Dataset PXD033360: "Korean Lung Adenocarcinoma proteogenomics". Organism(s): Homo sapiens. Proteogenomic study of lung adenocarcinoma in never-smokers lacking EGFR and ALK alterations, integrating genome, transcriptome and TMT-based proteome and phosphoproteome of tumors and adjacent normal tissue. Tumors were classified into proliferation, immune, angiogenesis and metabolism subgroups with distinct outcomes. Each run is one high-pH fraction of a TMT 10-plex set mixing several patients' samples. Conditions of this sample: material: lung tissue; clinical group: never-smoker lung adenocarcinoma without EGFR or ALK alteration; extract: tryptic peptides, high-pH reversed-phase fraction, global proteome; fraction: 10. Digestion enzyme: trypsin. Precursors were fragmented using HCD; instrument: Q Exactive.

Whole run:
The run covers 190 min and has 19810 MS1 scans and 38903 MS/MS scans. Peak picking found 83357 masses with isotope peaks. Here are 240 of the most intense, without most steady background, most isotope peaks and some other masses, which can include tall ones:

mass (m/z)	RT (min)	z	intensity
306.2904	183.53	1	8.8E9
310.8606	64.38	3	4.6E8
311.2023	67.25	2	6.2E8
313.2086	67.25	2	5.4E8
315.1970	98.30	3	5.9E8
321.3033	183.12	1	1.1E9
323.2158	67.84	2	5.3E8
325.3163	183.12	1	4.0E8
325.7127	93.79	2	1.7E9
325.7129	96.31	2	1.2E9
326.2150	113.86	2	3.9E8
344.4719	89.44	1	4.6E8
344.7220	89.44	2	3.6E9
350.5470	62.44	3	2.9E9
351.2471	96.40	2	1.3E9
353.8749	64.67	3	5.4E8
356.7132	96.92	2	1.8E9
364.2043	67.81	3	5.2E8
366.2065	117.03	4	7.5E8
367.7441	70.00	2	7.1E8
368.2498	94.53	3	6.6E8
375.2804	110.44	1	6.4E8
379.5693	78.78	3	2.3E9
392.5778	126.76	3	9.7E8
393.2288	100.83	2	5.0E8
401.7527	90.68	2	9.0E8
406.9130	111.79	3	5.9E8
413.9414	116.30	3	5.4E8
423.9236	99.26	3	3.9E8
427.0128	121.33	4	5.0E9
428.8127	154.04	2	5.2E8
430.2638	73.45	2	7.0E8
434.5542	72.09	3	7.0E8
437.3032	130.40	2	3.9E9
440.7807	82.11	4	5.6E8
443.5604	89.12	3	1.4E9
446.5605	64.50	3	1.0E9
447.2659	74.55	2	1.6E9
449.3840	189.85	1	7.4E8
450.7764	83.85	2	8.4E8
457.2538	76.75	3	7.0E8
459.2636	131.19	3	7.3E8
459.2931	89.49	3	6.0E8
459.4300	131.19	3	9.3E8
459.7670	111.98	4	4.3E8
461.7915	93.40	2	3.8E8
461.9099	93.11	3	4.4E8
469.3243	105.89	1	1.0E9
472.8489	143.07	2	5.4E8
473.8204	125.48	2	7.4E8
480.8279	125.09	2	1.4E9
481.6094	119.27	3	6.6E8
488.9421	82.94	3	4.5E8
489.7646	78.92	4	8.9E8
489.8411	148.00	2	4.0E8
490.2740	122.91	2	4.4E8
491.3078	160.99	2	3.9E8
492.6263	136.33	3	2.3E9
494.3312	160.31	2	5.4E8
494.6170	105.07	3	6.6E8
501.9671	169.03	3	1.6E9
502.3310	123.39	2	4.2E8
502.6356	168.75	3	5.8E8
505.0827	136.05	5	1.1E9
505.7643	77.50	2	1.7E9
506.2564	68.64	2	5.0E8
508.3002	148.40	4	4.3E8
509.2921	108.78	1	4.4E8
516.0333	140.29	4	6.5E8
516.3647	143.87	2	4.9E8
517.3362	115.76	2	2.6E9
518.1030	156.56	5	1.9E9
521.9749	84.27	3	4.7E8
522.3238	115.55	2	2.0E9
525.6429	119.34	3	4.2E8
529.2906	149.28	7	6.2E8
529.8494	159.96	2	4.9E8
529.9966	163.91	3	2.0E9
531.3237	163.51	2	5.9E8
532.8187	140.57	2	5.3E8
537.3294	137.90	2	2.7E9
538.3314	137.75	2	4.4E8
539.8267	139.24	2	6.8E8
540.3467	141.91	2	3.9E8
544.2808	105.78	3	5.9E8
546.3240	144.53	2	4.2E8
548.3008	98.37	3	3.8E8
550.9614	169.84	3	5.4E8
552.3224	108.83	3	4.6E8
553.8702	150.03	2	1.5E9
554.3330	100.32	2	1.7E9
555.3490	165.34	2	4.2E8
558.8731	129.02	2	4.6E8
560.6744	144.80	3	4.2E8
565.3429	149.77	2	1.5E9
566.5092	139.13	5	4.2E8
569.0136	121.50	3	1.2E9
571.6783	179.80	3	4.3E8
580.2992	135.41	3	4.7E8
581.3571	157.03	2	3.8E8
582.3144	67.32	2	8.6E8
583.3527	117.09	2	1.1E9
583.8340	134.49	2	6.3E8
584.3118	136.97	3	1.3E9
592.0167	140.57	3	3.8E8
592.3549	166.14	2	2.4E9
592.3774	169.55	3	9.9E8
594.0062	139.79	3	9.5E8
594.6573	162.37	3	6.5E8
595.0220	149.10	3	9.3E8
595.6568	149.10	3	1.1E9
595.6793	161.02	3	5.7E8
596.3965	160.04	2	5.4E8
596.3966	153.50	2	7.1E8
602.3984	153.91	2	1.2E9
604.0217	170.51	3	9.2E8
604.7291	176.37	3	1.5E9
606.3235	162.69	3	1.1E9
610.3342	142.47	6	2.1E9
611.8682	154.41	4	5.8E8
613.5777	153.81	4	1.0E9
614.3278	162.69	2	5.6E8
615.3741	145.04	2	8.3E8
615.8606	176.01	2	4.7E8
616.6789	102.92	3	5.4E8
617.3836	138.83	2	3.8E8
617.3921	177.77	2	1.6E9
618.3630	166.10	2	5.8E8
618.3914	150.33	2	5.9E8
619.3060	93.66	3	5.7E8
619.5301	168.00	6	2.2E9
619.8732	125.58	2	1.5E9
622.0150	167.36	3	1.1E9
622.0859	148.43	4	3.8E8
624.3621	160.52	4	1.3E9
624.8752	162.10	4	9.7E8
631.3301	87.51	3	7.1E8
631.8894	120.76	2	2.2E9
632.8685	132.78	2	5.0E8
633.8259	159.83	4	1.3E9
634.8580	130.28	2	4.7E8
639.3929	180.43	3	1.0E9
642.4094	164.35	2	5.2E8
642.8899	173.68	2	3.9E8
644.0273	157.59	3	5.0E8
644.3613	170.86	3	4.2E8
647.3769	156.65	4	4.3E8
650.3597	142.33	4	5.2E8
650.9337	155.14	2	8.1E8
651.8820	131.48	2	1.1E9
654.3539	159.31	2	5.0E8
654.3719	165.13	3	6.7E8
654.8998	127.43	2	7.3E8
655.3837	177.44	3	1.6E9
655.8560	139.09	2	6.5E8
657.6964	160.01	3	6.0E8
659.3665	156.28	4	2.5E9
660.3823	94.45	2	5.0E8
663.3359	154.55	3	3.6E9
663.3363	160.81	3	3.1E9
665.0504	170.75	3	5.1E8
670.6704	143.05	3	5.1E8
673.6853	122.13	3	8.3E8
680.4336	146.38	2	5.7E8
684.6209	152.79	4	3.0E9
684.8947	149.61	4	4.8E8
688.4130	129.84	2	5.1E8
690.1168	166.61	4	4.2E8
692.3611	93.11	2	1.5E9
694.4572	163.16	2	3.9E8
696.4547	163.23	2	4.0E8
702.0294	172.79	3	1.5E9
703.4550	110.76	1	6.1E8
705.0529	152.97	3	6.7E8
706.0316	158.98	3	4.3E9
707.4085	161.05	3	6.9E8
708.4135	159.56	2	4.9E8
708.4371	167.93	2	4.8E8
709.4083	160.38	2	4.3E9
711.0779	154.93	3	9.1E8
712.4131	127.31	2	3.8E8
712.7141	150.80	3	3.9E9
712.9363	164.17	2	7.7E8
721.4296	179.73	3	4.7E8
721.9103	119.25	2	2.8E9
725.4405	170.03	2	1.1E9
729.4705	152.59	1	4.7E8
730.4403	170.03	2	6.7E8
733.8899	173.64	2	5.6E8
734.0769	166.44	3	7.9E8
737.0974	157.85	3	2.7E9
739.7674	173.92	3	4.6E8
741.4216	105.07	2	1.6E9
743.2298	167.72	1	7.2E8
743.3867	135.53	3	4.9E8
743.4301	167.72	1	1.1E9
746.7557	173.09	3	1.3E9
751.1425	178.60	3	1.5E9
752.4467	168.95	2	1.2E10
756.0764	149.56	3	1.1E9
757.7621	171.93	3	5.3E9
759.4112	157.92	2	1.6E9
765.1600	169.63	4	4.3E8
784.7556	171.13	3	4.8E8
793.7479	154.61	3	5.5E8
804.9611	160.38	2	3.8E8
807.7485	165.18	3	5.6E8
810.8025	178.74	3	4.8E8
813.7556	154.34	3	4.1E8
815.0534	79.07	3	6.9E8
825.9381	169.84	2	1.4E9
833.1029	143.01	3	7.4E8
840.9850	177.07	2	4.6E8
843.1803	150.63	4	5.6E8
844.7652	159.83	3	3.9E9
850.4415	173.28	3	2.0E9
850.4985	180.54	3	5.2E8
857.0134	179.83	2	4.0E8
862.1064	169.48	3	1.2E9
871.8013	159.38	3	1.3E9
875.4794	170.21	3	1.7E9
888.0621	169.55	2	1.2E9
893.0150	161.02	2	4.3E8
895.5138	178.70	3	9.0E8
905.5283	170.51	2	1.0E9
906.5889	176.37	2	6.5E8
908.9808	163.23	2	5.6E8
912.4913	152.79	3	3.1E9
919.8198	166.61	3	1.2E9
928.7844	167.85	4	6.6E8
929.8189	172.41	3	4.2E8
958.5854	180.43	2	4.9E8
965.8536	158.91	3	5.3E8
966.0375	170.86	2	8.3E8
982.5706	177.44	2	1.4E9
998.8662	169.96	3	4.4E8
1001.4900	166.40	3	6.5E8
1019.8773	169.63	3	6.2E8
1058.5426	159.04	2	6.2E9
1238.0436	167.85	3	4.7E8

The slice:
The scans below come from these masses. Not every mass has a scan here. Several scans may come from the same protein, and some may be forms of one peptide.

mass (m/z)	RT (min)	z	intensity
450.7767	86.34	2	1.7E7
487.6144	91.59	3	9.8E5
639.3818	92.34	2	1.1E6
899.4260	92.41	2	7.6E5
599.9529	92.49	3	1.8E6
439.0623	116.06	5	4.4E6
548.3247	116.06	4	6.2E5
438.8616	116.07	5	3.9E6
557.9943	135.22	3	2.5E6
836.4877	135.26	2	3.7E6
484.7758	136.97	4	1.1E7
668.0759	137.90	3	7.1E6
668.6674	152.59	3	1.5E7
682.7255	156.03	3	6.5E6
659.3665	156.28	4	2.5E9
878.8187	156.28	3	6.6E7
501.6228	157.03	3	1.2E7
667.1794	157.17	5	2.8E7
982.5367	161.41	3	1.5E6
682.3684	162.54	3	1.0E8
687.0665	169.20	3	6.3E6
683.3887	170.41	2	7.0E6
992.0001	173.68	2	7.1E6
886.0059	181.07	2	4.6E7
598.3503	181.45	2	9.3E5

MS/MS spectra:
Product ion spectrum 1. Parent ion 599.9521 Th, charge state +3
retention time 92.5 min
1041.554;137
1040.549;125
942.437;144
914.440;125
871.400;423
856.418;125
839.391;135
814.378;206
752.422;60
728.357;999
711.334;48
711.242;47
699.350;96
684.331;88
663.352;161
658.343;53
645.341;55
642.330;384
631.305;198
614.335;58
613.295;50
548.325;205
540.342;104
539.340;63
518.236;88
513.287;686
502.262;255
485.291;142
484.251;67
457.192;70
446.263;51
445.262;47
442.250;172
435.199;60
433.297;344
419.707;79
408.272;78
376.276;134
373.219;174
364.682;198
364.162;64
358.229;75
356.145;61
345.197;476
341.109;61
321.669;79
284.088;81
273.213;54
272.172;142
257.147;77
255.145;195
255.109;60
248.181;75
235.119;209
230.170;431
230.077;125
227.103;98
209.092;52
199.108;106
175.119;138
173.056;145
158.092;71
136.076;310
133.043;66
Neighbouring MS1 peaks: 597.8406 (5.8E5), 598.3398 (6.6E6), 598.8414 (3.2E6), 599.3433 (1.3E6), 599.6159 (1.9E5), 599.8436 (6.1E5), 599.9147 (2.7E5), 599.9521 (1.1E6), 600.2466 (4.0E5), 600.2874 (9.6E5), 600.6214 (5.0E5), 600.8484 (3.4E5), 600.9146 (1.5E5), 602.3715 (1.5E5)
Putative peptide: (+229.16)-DPAEGDGAQPEETPR
Certainty: 0.99
Lower-ranked matches: none found
Source protein: Neutral alpha-glucosidase AB (GANAB, Q14697)
Matched peaks:
175.119  y1
272.172  y2
373.219  y3
502.262  y4
631.305  y5
728.357  y6
364.682  y6++
856.418  y7
345.197  b1
442.250  b2
513.287  b3
642.330  b4
699.350  b5
814.378  b6
871.400  b7
942.437  b8
158.092  y1-NH3
255.145  y2-NH3
484.251  y4-H2O
613.295  y5-H2O
711.334  y6-NH3
839.391  y7-NH3
419.707  y7-H2O++
485.291  a3
614.335  a4
914.440  a8
173.056  internal GD
199.108  internal TP
209.092  internal PE-H2O
227.103  internal PE
230.077  internal GDG
356.145  internal PEE
457.192  internal PEET
230.170  intact tag

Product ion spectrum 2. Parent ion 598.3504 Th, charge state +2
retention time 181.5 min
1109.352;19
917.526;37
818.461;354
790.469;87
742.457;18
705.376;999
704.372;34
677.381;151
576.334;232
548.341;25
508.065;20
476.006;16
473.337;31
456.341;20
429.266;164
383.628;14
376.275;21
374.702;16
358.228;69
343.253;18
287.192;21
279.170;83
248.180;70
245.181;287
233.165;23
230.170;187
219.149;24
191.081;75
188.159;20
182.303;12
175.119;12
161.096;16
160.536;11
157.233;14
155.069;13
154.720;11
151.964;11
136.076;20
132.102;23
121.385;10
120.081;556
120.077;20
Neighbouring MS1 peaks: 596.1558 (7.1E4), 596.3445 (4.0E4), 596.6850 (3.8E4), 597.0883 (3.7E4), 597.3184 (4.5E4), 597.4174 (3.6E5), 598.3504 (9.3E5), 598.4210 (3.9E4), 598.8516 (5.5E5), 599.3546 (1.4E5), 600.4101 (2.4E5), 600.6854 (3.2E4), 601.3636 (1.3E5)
Putative peptide: (+229.16)-GAAFELVFI
Certainty: 0.99
Lower-ranked matches: none found
Source protein: Galectin-4 (LGALS4, P56470)
Matched peaks:
132.102  y1
279.170  y2
287.192  b1
358.228  b2
429.266  b3
576.334  b4
705.376  b5
818.461  b6
917.526  b7
548.341  a4
677.381  a5
790.469  a6
120.081  Imm-F
230.170  intact tag

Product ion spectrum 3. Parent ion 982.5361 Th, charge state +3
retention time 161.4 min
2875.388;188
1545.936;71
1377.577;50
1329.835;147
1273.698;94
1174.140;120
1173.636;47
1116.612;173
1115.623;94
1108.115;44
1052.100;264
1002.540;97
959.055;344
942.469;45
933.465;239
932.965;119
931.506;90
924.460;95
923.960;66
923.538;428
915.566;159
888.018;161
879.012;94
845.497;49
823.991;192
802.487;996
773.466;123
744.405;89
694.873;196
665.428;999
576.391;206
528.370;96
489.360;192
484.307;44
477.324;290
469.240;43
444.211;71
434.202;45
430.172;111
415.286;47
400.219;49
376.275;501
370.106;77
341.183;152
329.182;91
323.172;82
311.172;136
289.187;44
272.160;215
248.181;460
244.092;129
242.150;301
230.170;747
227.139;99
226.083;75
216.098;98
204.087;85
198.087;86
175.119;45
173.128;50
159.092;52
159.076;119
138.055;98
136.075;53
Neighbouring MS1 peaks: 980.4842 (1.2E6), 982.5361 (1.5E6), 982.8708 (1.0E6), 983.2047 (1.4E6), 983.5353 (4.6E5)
Putative peptide: SALQSINEWAAQTTDGK(+229.16)LPEVTK(+229.16)
Certainty: 0.99
Lower-ranked matches: none found
Source protein: Serpin H1 (SERPINH1, P50454)
Matched peaks:
376.275  y1
477.324  y2
576.391  y3
802.487  y5
915.566  y6
665.428  y8++
1545.936  y10
773.466  y10++
823.991  y11++
888.018  y12++
923.538  y13++
959.055  y14++
1052.100  y15++
1116.612  y16++
1173.636  y17++
1273.698  y19++
159.076  b2
272.160  b3
400.219  b4
879.012  y12-H2O++
469.240  b5-H2O
198.087  internal QS-H2O
216.098  internal QS
226.083  internal NE-H2O
242.150  internal LQ
244.092  internal NE
311.172  internal LQS-H2O
329.182  internal LQS
415.286  internal GK(+229.16)
430.172  internal NEW
444.211  internal SINE
528.370  internal GK(+229.16)L
159.092  Imm-W
230.170  intact tag
1174.140  y17++ isotope

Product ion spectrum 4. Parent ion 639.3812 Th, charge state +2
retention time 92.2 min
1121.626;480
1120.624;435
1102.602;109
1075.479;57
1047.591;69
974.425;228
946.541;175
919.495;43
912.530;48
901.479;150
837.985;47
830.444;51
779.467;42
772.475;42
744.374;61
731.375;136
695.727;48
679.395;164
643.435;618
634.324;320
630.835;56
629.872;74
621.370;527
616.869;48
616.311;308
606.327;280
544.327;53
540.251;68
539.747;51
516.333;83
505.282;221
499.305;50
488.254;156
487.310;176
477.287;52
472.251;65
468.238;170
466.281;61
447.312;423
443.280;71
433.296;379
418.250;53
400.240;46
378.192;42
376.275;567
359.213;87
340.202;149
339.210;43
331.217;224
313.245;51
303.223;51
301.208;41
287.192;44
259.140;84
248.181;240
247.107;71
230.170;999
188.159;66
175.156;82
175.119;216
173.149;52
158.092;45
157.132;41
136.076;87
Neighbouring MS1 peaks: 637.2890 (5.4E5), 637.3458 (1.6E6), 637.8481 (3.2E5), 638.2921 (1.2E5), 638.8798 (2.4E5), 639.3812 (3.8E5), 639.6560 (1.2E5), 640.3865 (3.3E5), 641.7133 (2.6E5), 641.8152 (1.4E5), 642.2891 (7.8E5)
Putative peptide: (+229.16)-TSSEPVAK(+229.16) isolated at M+1
Certainty: 0.99
Lower-ranked matches: none found
Source protein: Protein bicaudal D homolog 1 (BICD1, Q96G01)
Matched peaks:
376.275  y1
447.312  y2
643.435  y4
772.475  y5
946.541  y7
331.217  b1
418.250  b2
505.282  b3
634.324  b4
731.375  b5
830.444  b6
901.479  b7
400.240  b2-H2O
616.311  b4-H2O
303.223  a1
477.287  a3
606.327  a4
629.872  precursor-H2O++
230.170  intact tag

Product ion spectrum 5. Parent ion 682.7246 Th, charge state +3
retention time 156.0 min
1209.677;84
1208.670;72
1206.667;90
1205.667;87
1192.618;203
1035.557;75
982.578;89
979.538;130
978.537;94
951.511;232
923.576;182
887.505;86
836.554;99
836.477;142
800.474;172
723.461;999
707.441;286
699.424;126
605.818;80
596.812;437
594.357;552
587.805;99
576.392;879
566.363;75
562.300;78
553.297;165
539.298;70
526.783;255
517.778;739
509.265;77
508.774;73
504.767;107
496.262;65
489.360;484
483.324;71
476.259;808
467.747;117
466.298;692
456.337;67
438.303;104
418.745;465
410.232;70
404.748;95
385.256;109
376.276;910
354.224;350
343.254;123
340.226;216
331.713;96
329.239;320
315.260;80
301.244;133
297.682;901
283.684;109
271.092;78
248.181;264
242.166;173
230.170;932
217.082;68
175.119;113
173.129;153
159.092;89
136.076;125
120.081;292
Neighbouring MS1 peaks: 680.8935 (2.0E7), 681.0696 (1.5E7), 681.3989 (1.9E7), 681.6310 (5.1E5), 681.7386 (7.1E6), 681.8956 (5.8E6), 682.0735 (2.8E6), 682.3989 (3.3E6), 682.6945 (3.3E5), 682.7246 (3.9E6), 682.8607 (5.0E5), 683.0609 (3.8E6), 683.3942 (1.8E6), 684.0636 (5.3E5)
Putative peptide: (+229.16)-VHQLEDTASIFSLK(+229.16)
Certainty: 0.99
Lower-ranked matches: none found
Source protein: Isoform 2 of Cyclin-dependent kinase 18 (CDK18, Q07002-3) (or a close relative)
Matched peaks:
376.276  y1
489.360  y2
576.392  y3
723.461  y4
923.576  y6
329.239  b1
466.298  b2
594.357  b3
297.682  b3++
707.441  b4
354.224  b4++
836.477  b5
418.745  b5++
951.511  b6
476.259  b6++
526.783  b7++
562.300  b8++
605.818  b9++
410.232  b5-NH3++
467.747  b6-NH3++
517.778  b7-H2O++
553.297  b8-H2O++
1192.618  b9-H2O
596.812  b9-H2O++
301.244  a1
438.303  a2
566.363  a3
217.082  internal DT
120.081  Imm-F
230.170  intact tag

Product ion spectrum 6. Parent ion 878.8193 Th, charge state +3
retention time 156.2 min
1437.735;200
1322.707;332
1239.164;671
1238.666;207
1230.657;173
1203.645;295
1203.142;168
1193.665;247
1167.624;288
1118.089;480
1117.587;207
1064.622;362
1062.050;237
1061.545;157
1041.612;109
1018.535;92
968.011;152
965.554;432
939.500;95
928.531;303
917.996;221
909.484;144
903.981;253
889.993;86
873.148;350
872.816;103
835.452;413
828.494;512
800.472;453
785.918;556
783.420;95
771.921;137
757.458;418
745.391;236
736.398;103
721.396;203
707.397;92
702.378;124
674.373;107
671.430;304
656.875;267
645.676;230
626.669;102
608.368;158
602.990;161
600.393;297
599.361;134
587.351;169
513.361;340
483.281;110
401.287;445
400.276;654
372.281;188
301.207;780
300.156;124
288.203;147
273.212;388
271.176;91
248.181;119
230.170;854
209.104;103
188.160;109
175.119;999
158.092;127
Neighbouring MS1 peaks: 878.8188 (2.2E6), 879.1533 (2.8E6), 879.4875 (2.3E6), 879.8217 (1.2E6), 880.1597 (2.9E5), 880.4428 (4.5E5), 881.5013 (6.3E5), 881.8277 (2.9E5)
Putative peptide: (+229.16)-AVLSAEQLRDEEVHAGLGELLR
Certainty: 0.99
Lower-ranked matches: none found
Source protein: Serpin H1 (SERPINH1, P50454)
Matched peaks:
175.119  y1
288.203  y2
401.287  y3
587.351  y5
757.458  y7
828.494  y8
965.554  y9
483.281  y9++
1064.622  y10
1193.665  y11
1322.707  y12
1437.735  y13
917.996  y16++
1061.545  y19++
1118.089  y20++
1167.624  y21++
301.207  b1
400.276  b2
513.361  b3
600.393  b4
671.430  b5
800.472  b6
928.531  b7
1041.612  b8
599.361  b9++
656.875  b10++
721.396  b11++
785.918  b12++
835.452  b13++
903.981  b14++
939.500  b15++
968.011  b16++
1117.587  b19++
158.092  y1-NH3
271.176  y2-NH3
909.484  y16-NH3++
273.212  a1
372.281  a2
872.816  precursor-H2O+++
873.148  precursor-NH3+++
209.104  internal HA
300.156  internal LGE
230.170  intact tag
1062.050  y19++ isotope

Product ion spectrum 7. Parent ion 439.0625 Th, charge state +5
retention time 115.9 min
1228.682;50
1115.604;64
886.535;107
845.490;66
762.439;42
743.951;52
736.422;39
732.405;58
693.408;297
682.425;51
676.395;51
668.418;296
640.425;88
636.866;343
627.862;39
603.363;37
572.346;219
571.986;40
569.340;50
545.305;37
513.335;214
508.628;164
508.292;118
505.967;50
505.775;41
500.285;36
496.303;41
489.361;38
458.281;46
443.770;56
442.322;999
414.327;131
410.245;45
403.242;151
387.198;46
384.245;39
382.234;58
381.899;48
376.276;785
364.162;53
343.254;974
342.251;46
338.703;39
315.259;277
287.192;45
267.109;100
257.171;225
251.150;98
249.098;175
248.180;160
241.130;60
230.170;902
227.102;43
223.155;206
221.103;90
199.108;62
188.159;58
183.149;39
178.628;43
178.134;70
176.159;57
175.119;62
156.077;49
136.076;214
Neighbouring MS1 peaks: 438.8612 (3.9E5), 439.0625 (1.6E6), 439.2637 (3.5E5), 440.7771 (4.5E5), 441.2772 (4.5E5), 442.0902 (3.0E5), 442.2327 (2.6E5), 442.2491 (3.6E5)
Putative peptide: (+229.16)-LVPEHIETRPLYHK(+229.16) isolated at M+1
Certainty: 0.99
Lower-ranked matches: none found
Source protein: Fer-1-like protein 6 (FER1L6, Q2WGJ9)
Matched peaks:
376.276  y1
513.335  y2
257.171  y2++
676.395  y3
338.703  y3++
886.535  y5
443.770  y5++
572.346  y7++
381.899  y7+++
636.866  y8++
693.408  y9++
508.292  y10+++
343.254  b1
442.322  b2
668.418  b4
403.242  b5++
496.303  y2-NH3
627.862  y8-H2O++
315.259  a1
414.327  a2
640.425  a4
199.108  internal PE-CO
223.155  internal HI-CO
227.102  internal PE
249.098  internal EH-H2O
251.150  internal HI
267.109  internal EH
364.162  internal PEH
387.198  internal ETR
500.285  internal IETR
136.076  Imm-Y
230.170  intact tag
382.234  y7+++ isotope
508.628  y10+++ isotope

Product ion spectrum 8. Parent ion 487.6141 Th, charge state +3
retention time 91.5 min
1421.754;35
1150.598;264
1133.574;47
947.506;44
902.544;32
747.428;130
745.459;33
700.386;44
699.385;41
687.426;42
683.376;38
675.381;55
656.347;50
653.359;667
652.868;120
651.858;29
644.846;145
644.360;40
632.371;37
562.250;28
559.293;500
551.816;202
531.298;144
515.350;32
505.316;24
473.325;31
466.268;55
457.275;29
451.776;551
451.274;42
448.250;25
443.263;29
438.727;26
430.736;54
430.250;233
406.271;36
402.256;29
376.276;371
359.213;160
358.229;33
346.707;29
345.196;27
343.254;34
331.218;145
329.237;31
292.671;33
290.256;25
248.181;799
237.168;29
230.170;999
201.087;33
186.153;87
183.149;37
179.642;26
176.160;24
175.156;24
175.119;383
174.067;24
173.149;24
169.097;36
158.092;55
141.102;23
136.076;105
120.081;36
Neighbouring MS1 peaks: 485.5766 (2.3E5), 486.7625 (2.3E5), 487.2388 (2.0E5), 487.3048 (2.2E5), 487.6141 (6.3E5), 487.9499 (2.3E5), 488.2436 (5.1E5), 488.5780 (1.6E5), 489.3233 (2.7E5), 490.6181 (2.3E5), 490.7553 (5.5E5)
Putative peptide: (+229.16)-EAEPLC(+57.02)K(+229.16)R
Certainty: 0.98
Lower-ranked matches: none found
Source protein: Kinesin light chain 1 (KLC1, Q07866) (or a close relative)
Matched peaks:
175.119  y1
346.707  y3++
902.544  y5
451.776  y5++
551.816  y7++
359.213  b1
430.250  b2
559.293  b3
656.347  b4
158.092  y1-NH3
515.350  y2-NH3
675.381  y3-NH3
443.263  y5-NH3++
331.218  a1
402.256  a2
531.298  a3
230.170  intact tag

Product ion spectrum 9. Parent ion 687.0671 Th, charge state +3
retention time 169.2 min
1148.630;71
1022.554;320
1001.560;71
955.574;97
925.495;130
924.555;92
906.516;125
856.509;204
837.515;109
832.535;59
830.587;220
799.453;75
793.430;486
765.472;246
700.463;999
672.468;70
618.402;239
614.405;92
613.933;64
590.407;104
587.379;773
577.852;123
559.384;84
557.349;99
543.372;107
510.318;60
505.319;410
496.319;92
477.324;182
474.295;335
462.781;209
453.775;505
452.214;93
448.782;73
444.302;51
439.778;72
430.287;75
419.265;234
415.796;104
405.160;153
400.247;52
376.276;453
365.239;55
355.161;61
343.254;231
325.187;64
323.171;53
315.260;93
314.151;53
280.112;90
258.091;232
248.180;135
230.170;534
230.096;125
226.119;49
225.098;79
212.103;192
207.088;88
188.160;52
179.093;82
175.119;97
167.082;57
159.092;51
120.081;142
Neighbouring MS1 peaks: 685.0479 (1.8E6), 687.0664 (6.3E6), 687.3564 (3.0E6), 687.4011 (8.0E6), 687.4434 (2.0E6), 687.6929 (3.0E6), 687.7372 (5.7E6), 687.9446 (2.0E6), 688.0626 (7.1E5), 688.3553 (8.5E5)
Putative peptide: (+229.16)-LMLLHSLPC(+57.02)FIEK(+229.16)
Certainty: 0.99
Lower-ranked matches: none found
Source protein: Ferry endosomal RAB5 effector complex subunit 3 (FERRY3, Q9NQ89)
Matched peaks:
376.276  y1
505.319  y2
618.402  y3
765.472  y4
925.495  y5
1022.554  y6
343.254  b1
474.295  b2
587.379  b3
700.463  b4
837.515  b5
419.265  b5++
924.555  b6
462.781  b6++
453.775  b6-H2O++
510.318  b7-H2O++
315.260  a1
559.384  a3
672.468  a4
207.088  internal HS-H2O
225.098  internal HS
230.096  internal PC(+57.02)-CO
258.091  internal PC(+57.02)
405.160  internal PC(+57.02)F
120.081  Imm-F
230.170  intact tag

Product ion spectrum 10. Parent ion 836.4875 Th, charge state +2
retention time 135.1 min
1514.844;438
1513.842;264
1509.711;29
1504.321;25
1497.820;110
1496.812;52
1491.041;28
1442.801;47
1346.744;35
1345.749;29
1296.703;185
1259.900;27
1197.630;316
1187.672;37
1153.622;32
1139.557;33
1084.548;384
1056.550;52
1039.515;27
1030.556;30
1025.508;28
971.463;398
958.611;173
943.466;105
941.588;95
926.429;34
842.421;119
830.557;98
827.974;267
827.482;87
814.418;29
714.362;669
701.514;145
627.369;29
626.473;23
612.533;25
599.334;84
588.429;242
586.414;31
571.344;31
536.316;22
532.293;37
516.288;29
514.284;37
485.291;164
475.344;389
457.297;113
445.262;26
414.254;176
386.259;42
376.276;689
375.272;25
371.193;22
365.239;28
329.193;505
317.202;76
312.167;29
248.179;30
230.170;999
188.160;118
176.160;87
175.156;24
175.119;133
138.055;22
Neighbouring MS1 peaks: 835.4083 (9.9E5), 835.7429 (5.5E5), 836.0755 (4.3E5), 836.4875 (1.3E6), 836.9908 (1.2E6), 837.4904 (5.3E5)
Putative peptide: (+229.16)-PSANDQELLVK(+229.16)
Certainty: 0.99
Lower-ranked matches: none found
Source protein: BPI fold-containing family B member 1 (BPIFB1, Q8TDL5)
Matched peaks:
376.276  y1
475.344  y2
588.429  y3
701.514  y4
830.557  y5
958.611  y6
1345.749  y10
414.254  b2
485.291  b3
599.334  b4
714.362  b5
842.421  b6
971.463  b7
1084.548  b8
1197.630  b9
1296.703  b10
941.588  y6-NH3
386.259  a2
457.297  a3
571.344  a4
943.466  a7
1056.550  a8
827.482  precursor-H2O++
827.974  precursor-NH3++
371.193  internal QEL
230.170  intact tag
1346.744  y10 isotope

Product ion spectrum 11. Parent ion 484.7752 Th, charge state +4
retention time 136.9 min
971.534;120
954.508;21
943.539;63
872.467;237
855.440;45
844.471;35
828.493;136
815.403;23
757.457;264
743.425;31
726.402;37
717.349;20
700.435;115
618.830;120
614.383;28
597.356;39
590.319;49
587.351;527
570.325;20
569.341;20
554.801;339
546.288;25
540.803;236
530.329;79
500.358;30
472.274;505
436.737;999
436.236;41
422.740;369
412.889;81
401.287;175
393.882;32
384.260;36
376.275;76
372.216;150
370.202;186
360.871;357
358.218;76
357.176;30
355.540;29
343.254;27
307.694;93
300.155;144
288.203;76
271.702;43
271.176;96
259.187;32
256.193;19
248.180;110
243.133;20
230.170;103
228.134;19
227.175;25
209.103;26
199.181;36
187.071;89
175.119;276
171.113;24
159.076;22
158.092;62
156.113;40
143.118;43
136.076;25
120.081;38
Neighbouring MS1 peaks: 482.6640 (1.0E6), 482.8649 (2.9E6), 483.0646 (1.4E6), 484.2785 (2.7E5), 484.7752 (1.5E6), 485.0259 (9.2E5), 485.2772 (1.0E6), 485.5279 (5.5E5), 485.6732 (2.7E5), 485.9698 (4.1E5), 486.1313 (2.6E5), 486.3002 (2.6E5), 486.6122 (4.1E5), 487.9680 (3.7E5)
Compared with scan 6, the neutral mass is about 698.36 Da lighter. Shared peaks include scan 6's y1, y2, y3, y5, y7 and y8. Moved by the same mass, divided by the ion's charge: that scan's b8 to 343.254 (b1 here), b10++ to 307.694 (b3++ here), b11++ to 372.216 (b4++ here), b12++ to 436.737 (b5++ here), b14++ to 554.801 (b7++ here).
Putative peptide: (+229.16)-LRDEEVHAGLGELLR
Certainty: 0.99
Lower-ranked matches: none found
Source protein: Serpin H1 (SERPINH1, P50454)
Matched peaks:
175.119  y1
288.203  y2
401.287  y3
530.329  y4
587.351  y5
700.435  y6
757.457  y7
828.493  y8
343.254  b1
614.383  b3
307.694  b3++
743.425  b4
372.216  b4++
872.467  b5
436.737  b5++
971.534  b6
554.801  b7++
370.202  b7+++
590.319  b8++
393.882  b8+++
618.830  b9++
412.889  b9+++
158.092  y1-NH3
271.176  y2-NH3
384.260  y3-NH3
569.341  y5-H2O
570.325  y5-NH3
597.356  b3-NH3
726.402  b4-NH3
855.440  b5-NH3
954.508  b6-NH3
546.288  b7-NH3++
844.471  a5
943.539  a6
143.118  internal GL-CO
159.076  internal GE-CO
171.113  internal GL
187.071  internal GE
199.181  internal LL-CO
209.103  internal HA
227.175  internal LL
228.134  internal GLG
243.133  internal EL
300.155  internal LGE
357.176  internal GLGE
230.170  intact tag

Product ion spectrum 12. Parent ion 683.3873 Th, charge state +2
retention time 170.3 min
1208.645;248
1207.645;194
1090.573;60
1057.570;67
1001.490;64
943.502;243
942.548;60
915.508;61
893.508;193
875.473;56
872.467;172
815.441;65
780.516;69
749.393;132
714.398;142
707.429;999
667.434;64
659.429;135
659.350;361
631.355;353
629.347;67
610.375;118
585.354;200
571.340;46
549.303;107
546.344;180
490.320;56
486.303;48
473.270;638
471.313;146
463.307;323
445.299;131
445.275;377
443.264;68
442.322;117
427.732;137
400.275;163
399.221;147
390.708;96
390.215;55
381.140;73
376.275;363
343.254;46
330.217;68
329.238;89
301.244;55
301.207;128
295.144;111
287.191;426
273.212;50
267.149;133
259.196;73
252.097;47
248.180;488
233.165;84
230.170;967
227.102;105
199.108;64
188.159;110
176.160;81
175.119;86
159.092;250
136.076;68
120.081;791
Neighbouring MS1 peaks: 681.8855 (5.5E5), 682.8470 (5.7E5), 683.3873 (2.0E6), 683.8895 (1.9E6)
Putative peptide: (+229.16)-GWWPFSK(+229.16)
Certainty: 0.99
Lower-ranked matches: none found
Source protein: Fer-1-like protein 6 (FER1L6, Q2WGJ9)
Matched peaks:
376.275  y1
463.307  y2
610.375  y3
707.429  y4
893.508  y5
287.191  b1
473.270  b2
659.350  b3
445.299  y2-H2O
259.196  a1
445.275  a2
631.355  a3
120.081  Imm-F
159.092  Imm-W
230.170  intact tag

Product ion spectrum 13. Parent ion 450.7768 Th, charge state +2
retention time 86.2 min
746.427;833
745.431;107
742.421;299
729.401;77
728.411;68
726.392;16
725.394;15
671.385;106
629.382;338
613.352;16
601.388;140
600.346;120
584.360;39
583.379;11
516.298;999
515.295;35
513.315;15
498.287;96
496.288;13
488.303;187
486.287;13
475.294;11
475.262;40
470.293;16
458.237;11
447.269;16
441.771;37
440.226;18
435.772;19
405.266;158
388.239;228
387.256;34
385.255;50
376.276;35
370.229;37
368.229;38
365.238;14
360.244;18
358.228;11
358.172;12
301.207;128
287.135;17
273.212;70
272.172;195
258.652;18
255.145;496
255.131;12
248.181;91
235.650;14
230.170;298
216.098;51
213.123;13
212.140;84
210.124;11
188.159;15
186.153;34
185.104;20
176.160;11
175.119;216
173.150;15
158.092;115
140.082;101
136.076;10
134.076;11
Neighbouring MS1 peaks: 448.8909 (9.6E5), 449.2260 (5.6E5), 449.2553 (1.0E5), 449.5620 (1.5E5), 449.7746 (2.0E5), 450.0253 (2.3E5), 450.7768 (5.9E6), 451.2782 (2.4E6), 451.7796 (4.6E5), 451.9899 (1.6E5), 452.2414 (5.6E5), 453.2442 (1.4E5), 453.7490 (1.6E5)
Putative peptide: (+229.16)-ASGALPR
Certainty: 0.95
Lower-ranked matches: none found
Source protein: Isoform 2 of Cyclin-dependent kinase 18 (CDK18, Q07002-3)
Matched peaks:
175.119  y1
272.172  y2
385.255  y3
513.315  y5
600.346  y6
301.207  b1
388.239  b2
516.298  b4
629.382  b5
158.092  y1-NH3
255.145  y2-NH3
368.229  y3-NH3
496.288  y5-NH3
370.229  b2-H2O
498.287  b4-H2O
273.212  a1
360.244  a2
488.303  a4
601.388  a5
441.771  precursor-H2O++
216.098  internal SGA
230.170  intact tag

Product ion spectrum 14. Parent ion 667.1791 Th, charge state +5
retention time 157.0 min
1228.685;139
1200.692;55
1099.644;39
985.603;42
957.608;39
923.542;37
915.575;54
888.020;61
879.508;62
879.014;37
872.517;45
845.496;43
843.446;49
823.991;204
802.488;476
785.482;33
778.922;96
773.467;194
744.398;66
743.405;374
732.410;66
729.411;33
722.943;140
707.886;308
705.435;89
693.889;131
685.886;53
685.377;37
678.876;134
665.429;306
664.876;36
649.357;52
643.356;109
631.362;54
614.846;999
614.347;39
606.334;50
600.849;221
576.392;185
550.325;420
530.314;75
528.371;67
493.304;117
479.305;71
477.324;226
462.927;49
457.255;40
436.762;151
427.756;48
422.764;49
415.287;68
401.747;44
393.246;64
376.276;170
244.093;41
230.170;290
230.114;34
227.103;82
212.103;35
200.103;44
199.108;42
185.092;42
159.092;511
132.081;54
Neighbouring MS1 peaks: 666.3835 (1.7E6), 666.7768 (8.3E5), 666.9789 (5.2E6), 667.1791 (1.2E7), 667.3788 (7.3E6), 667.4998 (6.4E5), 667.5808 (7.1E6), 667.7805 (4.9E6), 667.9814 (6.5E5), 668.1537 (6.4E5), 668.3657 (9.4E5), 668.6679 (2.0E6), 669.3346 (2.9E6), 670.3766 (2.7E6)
Putative peptide: (+229.16)-RSALQSINEWAAQTTDGK(+229.16)LPEVTK(+229.16) isolated at M+1
Certainty: 0.99
Lower-ranked matches: none found
Source protein: Serpin H1 (SERPINH1, P50454)
Matched peaks:
376.276  y1
477.324  y2
576.392  y3
705.435  y4
802.488  y5
401.747  y5++
915.575  y6
665.429  y8++
722.943  y9++
773.467  y10++
823.991  y11++
888.020  y12++
923.542  y13++
785.482  b5
393.246  b5++
872.517  b6
436.762  b6++
985.603  b7
493.304  b7++
1099.644  b8
550.325  b8++
1228.685  b9
614.846  b9++
707.886  b10++
743.405  b11++
778.922  b12++
879.014  y12-H2O++
879.508  y12-NH3++
427.756  b6-H2O++
606.334  b9-NH3++
957.608  a7
1200.692  a9
199.108  internal PE-CO
200.103  internal AQ
212.103  internal QT-H2O
227.103  internal PE
230.114  internal QT
244.093  internal NE
415.287  internal GK(+229.16)
528.371  internal GK(+229.16)L
530.314  internal DGK(+229.16)
631.362  internal TDGK(+229.16)
159.092  Imm-W
230.170  intact tag

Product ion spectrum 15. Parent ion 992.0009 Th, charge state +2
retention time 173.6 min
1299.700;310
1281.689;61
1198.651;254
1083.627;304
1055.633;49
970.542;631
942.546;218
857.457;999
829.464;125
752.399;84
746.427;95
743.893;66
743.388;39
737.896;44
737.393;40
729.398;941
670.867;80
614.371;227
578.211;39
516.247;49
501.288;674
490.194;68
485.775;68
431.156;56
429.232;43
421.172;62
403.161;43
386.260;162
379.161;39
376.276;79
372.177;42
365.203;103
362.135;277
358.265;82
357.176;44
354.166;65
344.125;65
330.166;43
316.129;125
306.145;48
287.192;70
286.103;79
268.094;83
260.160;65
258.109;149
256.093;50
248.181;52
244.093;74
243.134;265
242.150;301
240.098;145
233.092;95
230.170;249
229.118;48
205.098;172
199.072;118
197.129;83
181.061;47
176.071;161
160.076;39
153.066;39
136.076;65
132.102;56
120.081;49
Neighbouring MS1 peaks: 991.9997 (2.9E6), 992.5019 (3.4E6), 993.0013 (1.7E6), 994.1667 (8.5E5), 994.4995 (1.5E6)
Putative peptide: unassigned

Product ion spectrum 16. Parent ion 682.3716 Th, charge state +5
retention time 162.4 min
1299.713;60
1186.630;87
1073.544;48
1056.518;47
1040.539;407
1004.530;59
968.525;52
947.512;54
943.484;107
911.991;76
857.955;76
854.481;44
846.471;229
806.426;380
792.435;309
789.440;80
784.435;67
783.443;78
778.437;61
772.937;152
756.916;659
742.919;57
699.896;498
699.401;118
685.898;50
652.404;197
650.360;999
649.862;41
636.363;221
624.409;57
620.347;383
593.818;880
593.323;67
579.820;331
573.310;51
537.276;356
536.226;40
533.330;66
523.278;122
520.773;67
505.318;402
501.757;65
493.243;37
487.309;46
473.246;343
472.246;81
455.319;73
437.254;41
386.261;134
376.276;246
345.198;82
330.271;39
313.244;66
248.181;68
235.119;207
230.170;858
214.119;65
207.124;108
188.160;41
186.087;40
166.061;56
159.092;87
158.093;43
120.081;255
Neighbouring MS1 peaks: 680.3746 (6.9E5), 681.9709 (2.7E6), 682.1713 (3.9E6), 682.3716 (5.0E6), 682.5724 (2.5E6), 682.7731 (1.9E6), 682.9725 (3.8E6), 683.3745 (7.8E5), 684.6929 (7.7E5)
Putative peptide: (+229.16)-DVERTDGALLVNAMFFK(+229.16)PHWDEK(+229.16) isolated at M+2
Certainty: 0.99
Lower-ranked matches: none found
Source protein: Serpin H1 (SERPINH1, P50454)
Matched peaks:
376.276  y1
505.318  y2
620.347  y3
806.426  y4
943.484  y5
472.246  y5++
1040.539  y6
520.773  y6++
699.401  y7++
772.937  y8++
846.471  y9++
911.991  y10++
947.512  y11++
1004.530  y12++
778.437  y15+++
593.323  y21^5
345.198  b1
573.310  b3
473.246  b6++
501.757  b7++
1073.544  b8
537.276  b8++
1186.630  b9
593.818  b9++
1299.713  b10
650.360  b10++
699.896  b11++
756.916  b12++
792.435  b13++
857.955  b14++
789.440  b17+++
487.309  y2-H2O
493.243  b7-NH3++
1056.518  b8-NH3
158.093  internal NA-CO
186.087  internal NA
207.124  internal PH-CO
214.119  internal VN
235.119  internal PH
455.319  internal K(+229.16)P
536.226  internal PHWD
652.404  internal FFK(+229.16)
783.443  internal MFFK(+229.16)
120.081  Imm-F
159.092  Imm-W
230.170  intact tag

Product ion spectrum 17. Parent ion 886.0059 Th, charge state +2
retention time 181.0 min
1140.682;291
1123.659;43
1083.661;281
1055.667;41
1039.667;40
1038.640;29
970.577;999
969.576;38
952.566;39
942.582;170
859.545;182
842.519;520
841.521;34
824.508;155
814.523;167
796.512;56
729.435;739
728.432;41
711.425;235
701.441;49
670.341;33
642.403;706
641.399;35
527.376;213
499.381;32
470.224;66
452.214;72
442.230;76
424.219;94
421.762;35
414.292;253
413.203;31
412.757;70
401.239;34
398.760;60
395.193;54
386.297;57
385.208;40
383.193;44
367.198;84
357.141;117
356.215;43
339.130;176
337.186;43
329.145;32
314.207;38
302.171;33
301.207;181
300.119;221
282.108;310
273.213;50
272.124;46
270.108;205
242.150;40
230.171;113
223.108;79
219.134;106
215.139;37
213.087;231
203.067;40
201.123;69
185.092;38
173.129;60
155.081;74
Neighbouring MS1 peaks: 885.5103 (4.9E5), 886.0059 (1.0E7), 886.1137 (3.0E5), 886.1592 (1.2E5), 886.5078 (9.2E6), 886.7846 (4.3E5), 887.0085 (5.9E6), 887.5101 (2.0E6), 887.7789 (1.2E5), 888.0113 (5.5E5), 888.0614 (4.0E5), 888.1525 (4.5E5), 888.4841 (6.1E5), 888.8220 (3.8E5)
Putative peptide: (+229.16)-ALLDSLQLGPDSLTV
Certainty: 0.99
Lower-ranked matches: none found
Source protein: Neutral alpha-glucosidase AB (GANAB, Q14697)
Matched peaks:
219.134  y2
301.207  b1
414.292  b2
527.376  b3
642.403  b4
729.435  b5
842.519  b6
970.577  b7
1083.661  b8
1140.682  b9
201.123  y2-H2O
314.207  y3-H2O
401.239  y4-H2O
670.341  y7-H2O
711.425  b5-H2O
824.508  b6-H2O
952.566  b7-H2O
1123.659  b9-NH3
273.213  a1
386.297  a2
499.381  a3
701.441  a5
814.523  a6
942.582  a7
1055.667  a8
155.081  internal GP
185.092  internal PD-CO
203.067  internal DS
213.087  internal PD
215.139  internal LT
242.150  internal LQ
270.108  internal GPD
282.108  internal PDS-H2O
300.119  internal PDS
302.171  internal SLT
357.141  internal GPDS
383.193  internal LGPD
413.203  internal PDSL
230.171  intact tag

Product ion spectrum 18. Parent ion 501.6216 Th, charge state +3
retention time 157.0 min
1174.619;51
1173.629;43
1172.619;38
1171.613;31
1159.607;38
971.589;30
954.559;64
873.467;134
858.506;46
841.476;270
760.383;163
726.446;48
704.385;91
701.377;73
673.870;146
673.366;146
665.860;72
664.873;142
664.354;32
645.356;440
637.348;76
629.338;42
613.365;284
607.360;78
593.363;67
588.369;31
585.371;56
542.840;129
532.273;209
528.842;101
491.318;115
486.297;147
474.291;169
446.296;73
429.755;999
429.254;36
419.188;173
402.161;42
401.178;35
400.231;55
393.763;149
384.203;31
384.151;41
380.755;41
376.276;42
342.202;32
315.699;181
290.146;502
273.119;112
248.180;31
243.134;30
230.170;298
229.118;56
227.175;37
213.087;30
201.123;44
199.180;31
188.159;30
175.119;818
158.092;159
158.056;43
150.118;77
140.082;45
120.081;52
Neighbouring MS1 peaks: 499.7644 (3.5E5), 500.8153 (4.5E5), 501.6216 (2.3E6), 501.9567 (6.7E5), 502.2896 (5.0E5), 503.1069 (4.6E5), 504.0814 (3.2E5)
Putative peptide: (+229.16)-PFRLDLLEDR
Certainty: 0.99
Lower-ranked matches: none found
Source protein: Neutral alpha-glucosidase AB (GANAB, Q14697)
Matched peaks:
175.119  y1
290.146  y2
419.188  y3
532.273  y4
645.356  y5
760.383  y6
873.467  y7
474.291  b2
315.699  b3++
858.506  b5
429.755  b5++
971.589  b6
486.297  b6++
542.840  b7++
607.360  b8++
664.873  b9++
158.092  y1-NH3
273.119  y2-NH3
401.178  y3-H2O
402.161  y3-NH3
1159.607  y9-NH3
613.365  b3-NH3
726.446  b4-NH3
841.476  b5-NH3
954.559  b6-NH3
446.296  a2
199.180  internal LL-CO
201.123  internal LD-CO
227.175  internal LL
229.118  internal LD
243.134  internal LE
342.202  internal LDL
120.081  Imm-F
230.170  intact tag

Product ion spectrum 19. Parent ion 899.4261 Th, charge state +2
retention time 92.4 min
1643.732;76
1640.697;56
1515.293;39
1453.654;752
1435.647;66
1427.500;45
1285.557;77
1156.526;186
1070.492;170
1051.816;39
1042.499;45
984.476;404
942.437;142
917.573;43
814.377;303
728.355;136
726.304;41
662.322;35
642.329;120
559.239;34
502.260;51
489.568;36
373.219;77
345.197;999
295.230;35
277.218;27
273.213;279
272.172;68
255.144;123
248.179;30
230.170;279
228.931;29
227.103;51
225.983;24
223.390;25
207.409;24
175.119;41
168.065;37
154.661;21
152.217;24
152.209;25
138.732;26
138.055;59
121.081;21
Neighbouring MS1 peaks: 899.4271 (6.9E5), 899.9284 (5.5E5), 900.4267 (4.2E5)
The same neutral mass as scan 1, in a different charge state and at about the same time. Recurring here: scan 1's b4, b6, b8, y1, y2, y3, y4 and y6.
Putative peptide: (+229.16)-DPAEGDGAQPEETPR
Certainty: 0.99
Lower-ranked matches: none found
Source protein: Neutral alpha-glucosidase AB (GANAB, Q14697)
Matched peaks:
175.119  y1
272.172  y2
373.219  y3
502.260  y4
728.355  y6
984.476  y9
1156.526  y11
1285.557  y12
1453.654  y14
345.197  b1
642.329  b4
814.377  b6
942.437  b8
1070.492  b9
255.144  y2-NH3
1435.647  y14-H2O
1042.499  a9
227.103  internal PE
230.170  intact tag

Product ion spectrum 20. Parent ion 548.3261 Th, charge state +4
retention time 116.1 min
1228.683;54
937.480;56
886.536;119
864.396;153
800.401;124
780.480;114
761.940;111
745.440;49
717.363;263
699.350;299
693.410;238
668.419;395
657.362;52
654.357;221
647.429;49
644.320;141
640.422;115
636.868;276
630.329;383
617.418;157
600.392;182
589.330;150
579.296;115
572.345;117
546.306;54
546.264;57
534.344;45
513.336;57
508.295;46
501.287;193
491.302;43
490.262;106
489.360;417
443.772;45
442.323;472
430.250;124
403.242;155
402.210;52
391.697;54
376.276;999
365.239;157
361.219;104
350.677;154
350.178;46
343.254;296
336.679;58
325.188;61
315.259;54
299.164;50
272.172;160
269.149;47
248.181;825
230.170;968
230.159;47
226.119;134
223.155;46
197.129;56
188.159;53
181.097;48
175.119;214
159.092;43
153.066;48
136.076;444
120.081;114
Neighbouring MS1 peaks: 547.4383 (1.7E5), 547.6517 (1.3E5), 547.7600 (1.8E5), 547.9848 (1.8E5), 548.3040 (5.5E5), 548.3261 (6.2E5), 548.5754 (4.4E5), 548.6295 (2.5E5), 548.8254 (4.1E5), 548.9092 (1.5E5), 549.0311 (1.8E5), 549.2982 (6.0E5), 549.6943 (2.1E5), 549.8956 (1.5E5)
Putative peptide: (+229.16)-LVPEHIETRPLYHK(+229.16)
Certainty: 0.99
Lower-ranked matches: none found
Source protein: Fer-1-like protein 6 (FER1L6, Q2WGJ9)
Matched peaks:
376.276  y1
513.336  y2
886.536  y5
443.772  y5++
572.345  y7++
636.868  y8++
693.410  y9++
761.940  y10++
508.295  y10+++
343.254  b1
442.323  b2
668.419  b4
403.242  b5++
315.259  a1
640.422  a4
136.076  Imm-Y
230.170  intact tag

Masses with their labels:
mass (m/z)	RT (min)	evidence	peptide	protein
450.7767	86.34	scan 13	(+229.16)-ASGALPR	CDK18
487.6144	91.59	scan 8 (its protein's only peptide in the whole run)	(+229.16)-EAEPLC(+57.02)K(+229.16)R	KLC1 (or a close relative) (rests on one peptide)
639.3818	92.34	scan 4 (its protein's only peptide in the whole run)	(+229.16)-TSSEPVAK(+229.16) isolated at M+1	BICD1 (rests on one peptide)
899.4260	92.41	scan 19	(+229.16)-DPAEGDGAQPEETPR	GANAB
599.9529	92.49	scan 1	(+229.16)-DPAEGDGAQPEETPR	GANAB
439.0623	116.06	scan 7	(+229.16)-LVPEHIETRPLYHK(+229.16) isolated at M+1	FER1L6
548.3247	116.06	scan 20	(+229.16)-LVPEHIETRPLYHK(+229.16)	FER1L6
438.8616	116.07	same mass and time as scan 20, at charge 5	(+229.16)-LVPEHIETRPLYHK(+229.16)	FER1L6
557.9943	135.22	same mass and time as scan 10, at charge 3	(+229.16)-PSANDQELLVK(+229.16)	BPIFB1
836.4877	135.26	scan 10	(+229.16)-PSANDQELLVK(+229.16)	BPIFB1
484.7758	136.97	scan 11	(+229.16)-LRDEEVHAGLGELLR	SERPINH1
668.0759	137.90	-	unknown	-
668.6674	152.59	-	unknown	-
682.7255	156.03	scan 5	(+229.16)-VHQLEDTASIFSLK(+229.16)	CDK18 (or a close relative)
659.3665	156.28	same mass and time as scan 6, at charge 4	(+229.16)-AVLSAEQLRDEEVHAGLGELLR	SERPINH1
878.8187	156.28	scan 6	(+229.16)-AVLSAEQLRDEEVHAGLGELLR	SERPINH1
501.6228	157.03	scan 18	(+229.16)-PFRLDLLEDR	GANAB
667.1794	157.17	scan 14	(+229.16)-RSALQSINEWAAQTTDGK(+229.16)LPEVTK(+229.16) isolated at M+1	SERPINH1
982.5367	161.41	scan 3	SALQSINEWAAQTTDGK(+229.16)LPEVTK(+229.16)	SERPINH1
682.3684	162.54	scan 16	(+229.16)-DVERTDGALLVNAMFFK(+229.16)PHWDEK(+229.16) isolated at M+2	SERPINH1
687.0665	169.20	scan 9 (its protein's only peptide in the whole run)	(+229.16)-LMLLHSLPC(+57.02)FIEK(+229.16)	FERRY3 (rests on one peptide)
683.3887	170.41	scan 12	(+229.16)-GWWPFSK(+229.16)	FER1L6
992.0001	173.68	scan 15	unknown	-
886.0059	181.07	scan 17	(+229.16)-ALLDSLQLGPDSLTV	GANAB
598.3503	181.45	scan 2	(+229.16)-GAAFELVFI	LGALS4

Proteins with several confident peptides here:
- Scans 1, 17, 18 and 19: 3 peptides of Neutral alpha-glucosidase AB (GANAB, Q14697). These scans cover residues 62-76, 155-164 and 192-206 of its 944 residues.
- Scans 3, 6, 11, 14 and 16: 5 peptides of Serpin H1 (SERPINH1, P50454). These scans cover residues 95-116 and 167-213 of its 418 residues.
- Scans 5 and 13: 2 peptides of Isoform 2 of Cyclin-dependent kinase 18 (CDK18, Q07002-3). These scans cover residues 94-100 and 462-475 of its 504 residues. 1 of the peptides could also come from a close relative.
- Scans 7, 12 and 20: 2 peptides of Fer-1-like protein 6 (FER1L6, Q2WGJ9). These scans cover residues 1545-1558 and 1752-1758 of its 1857 residues.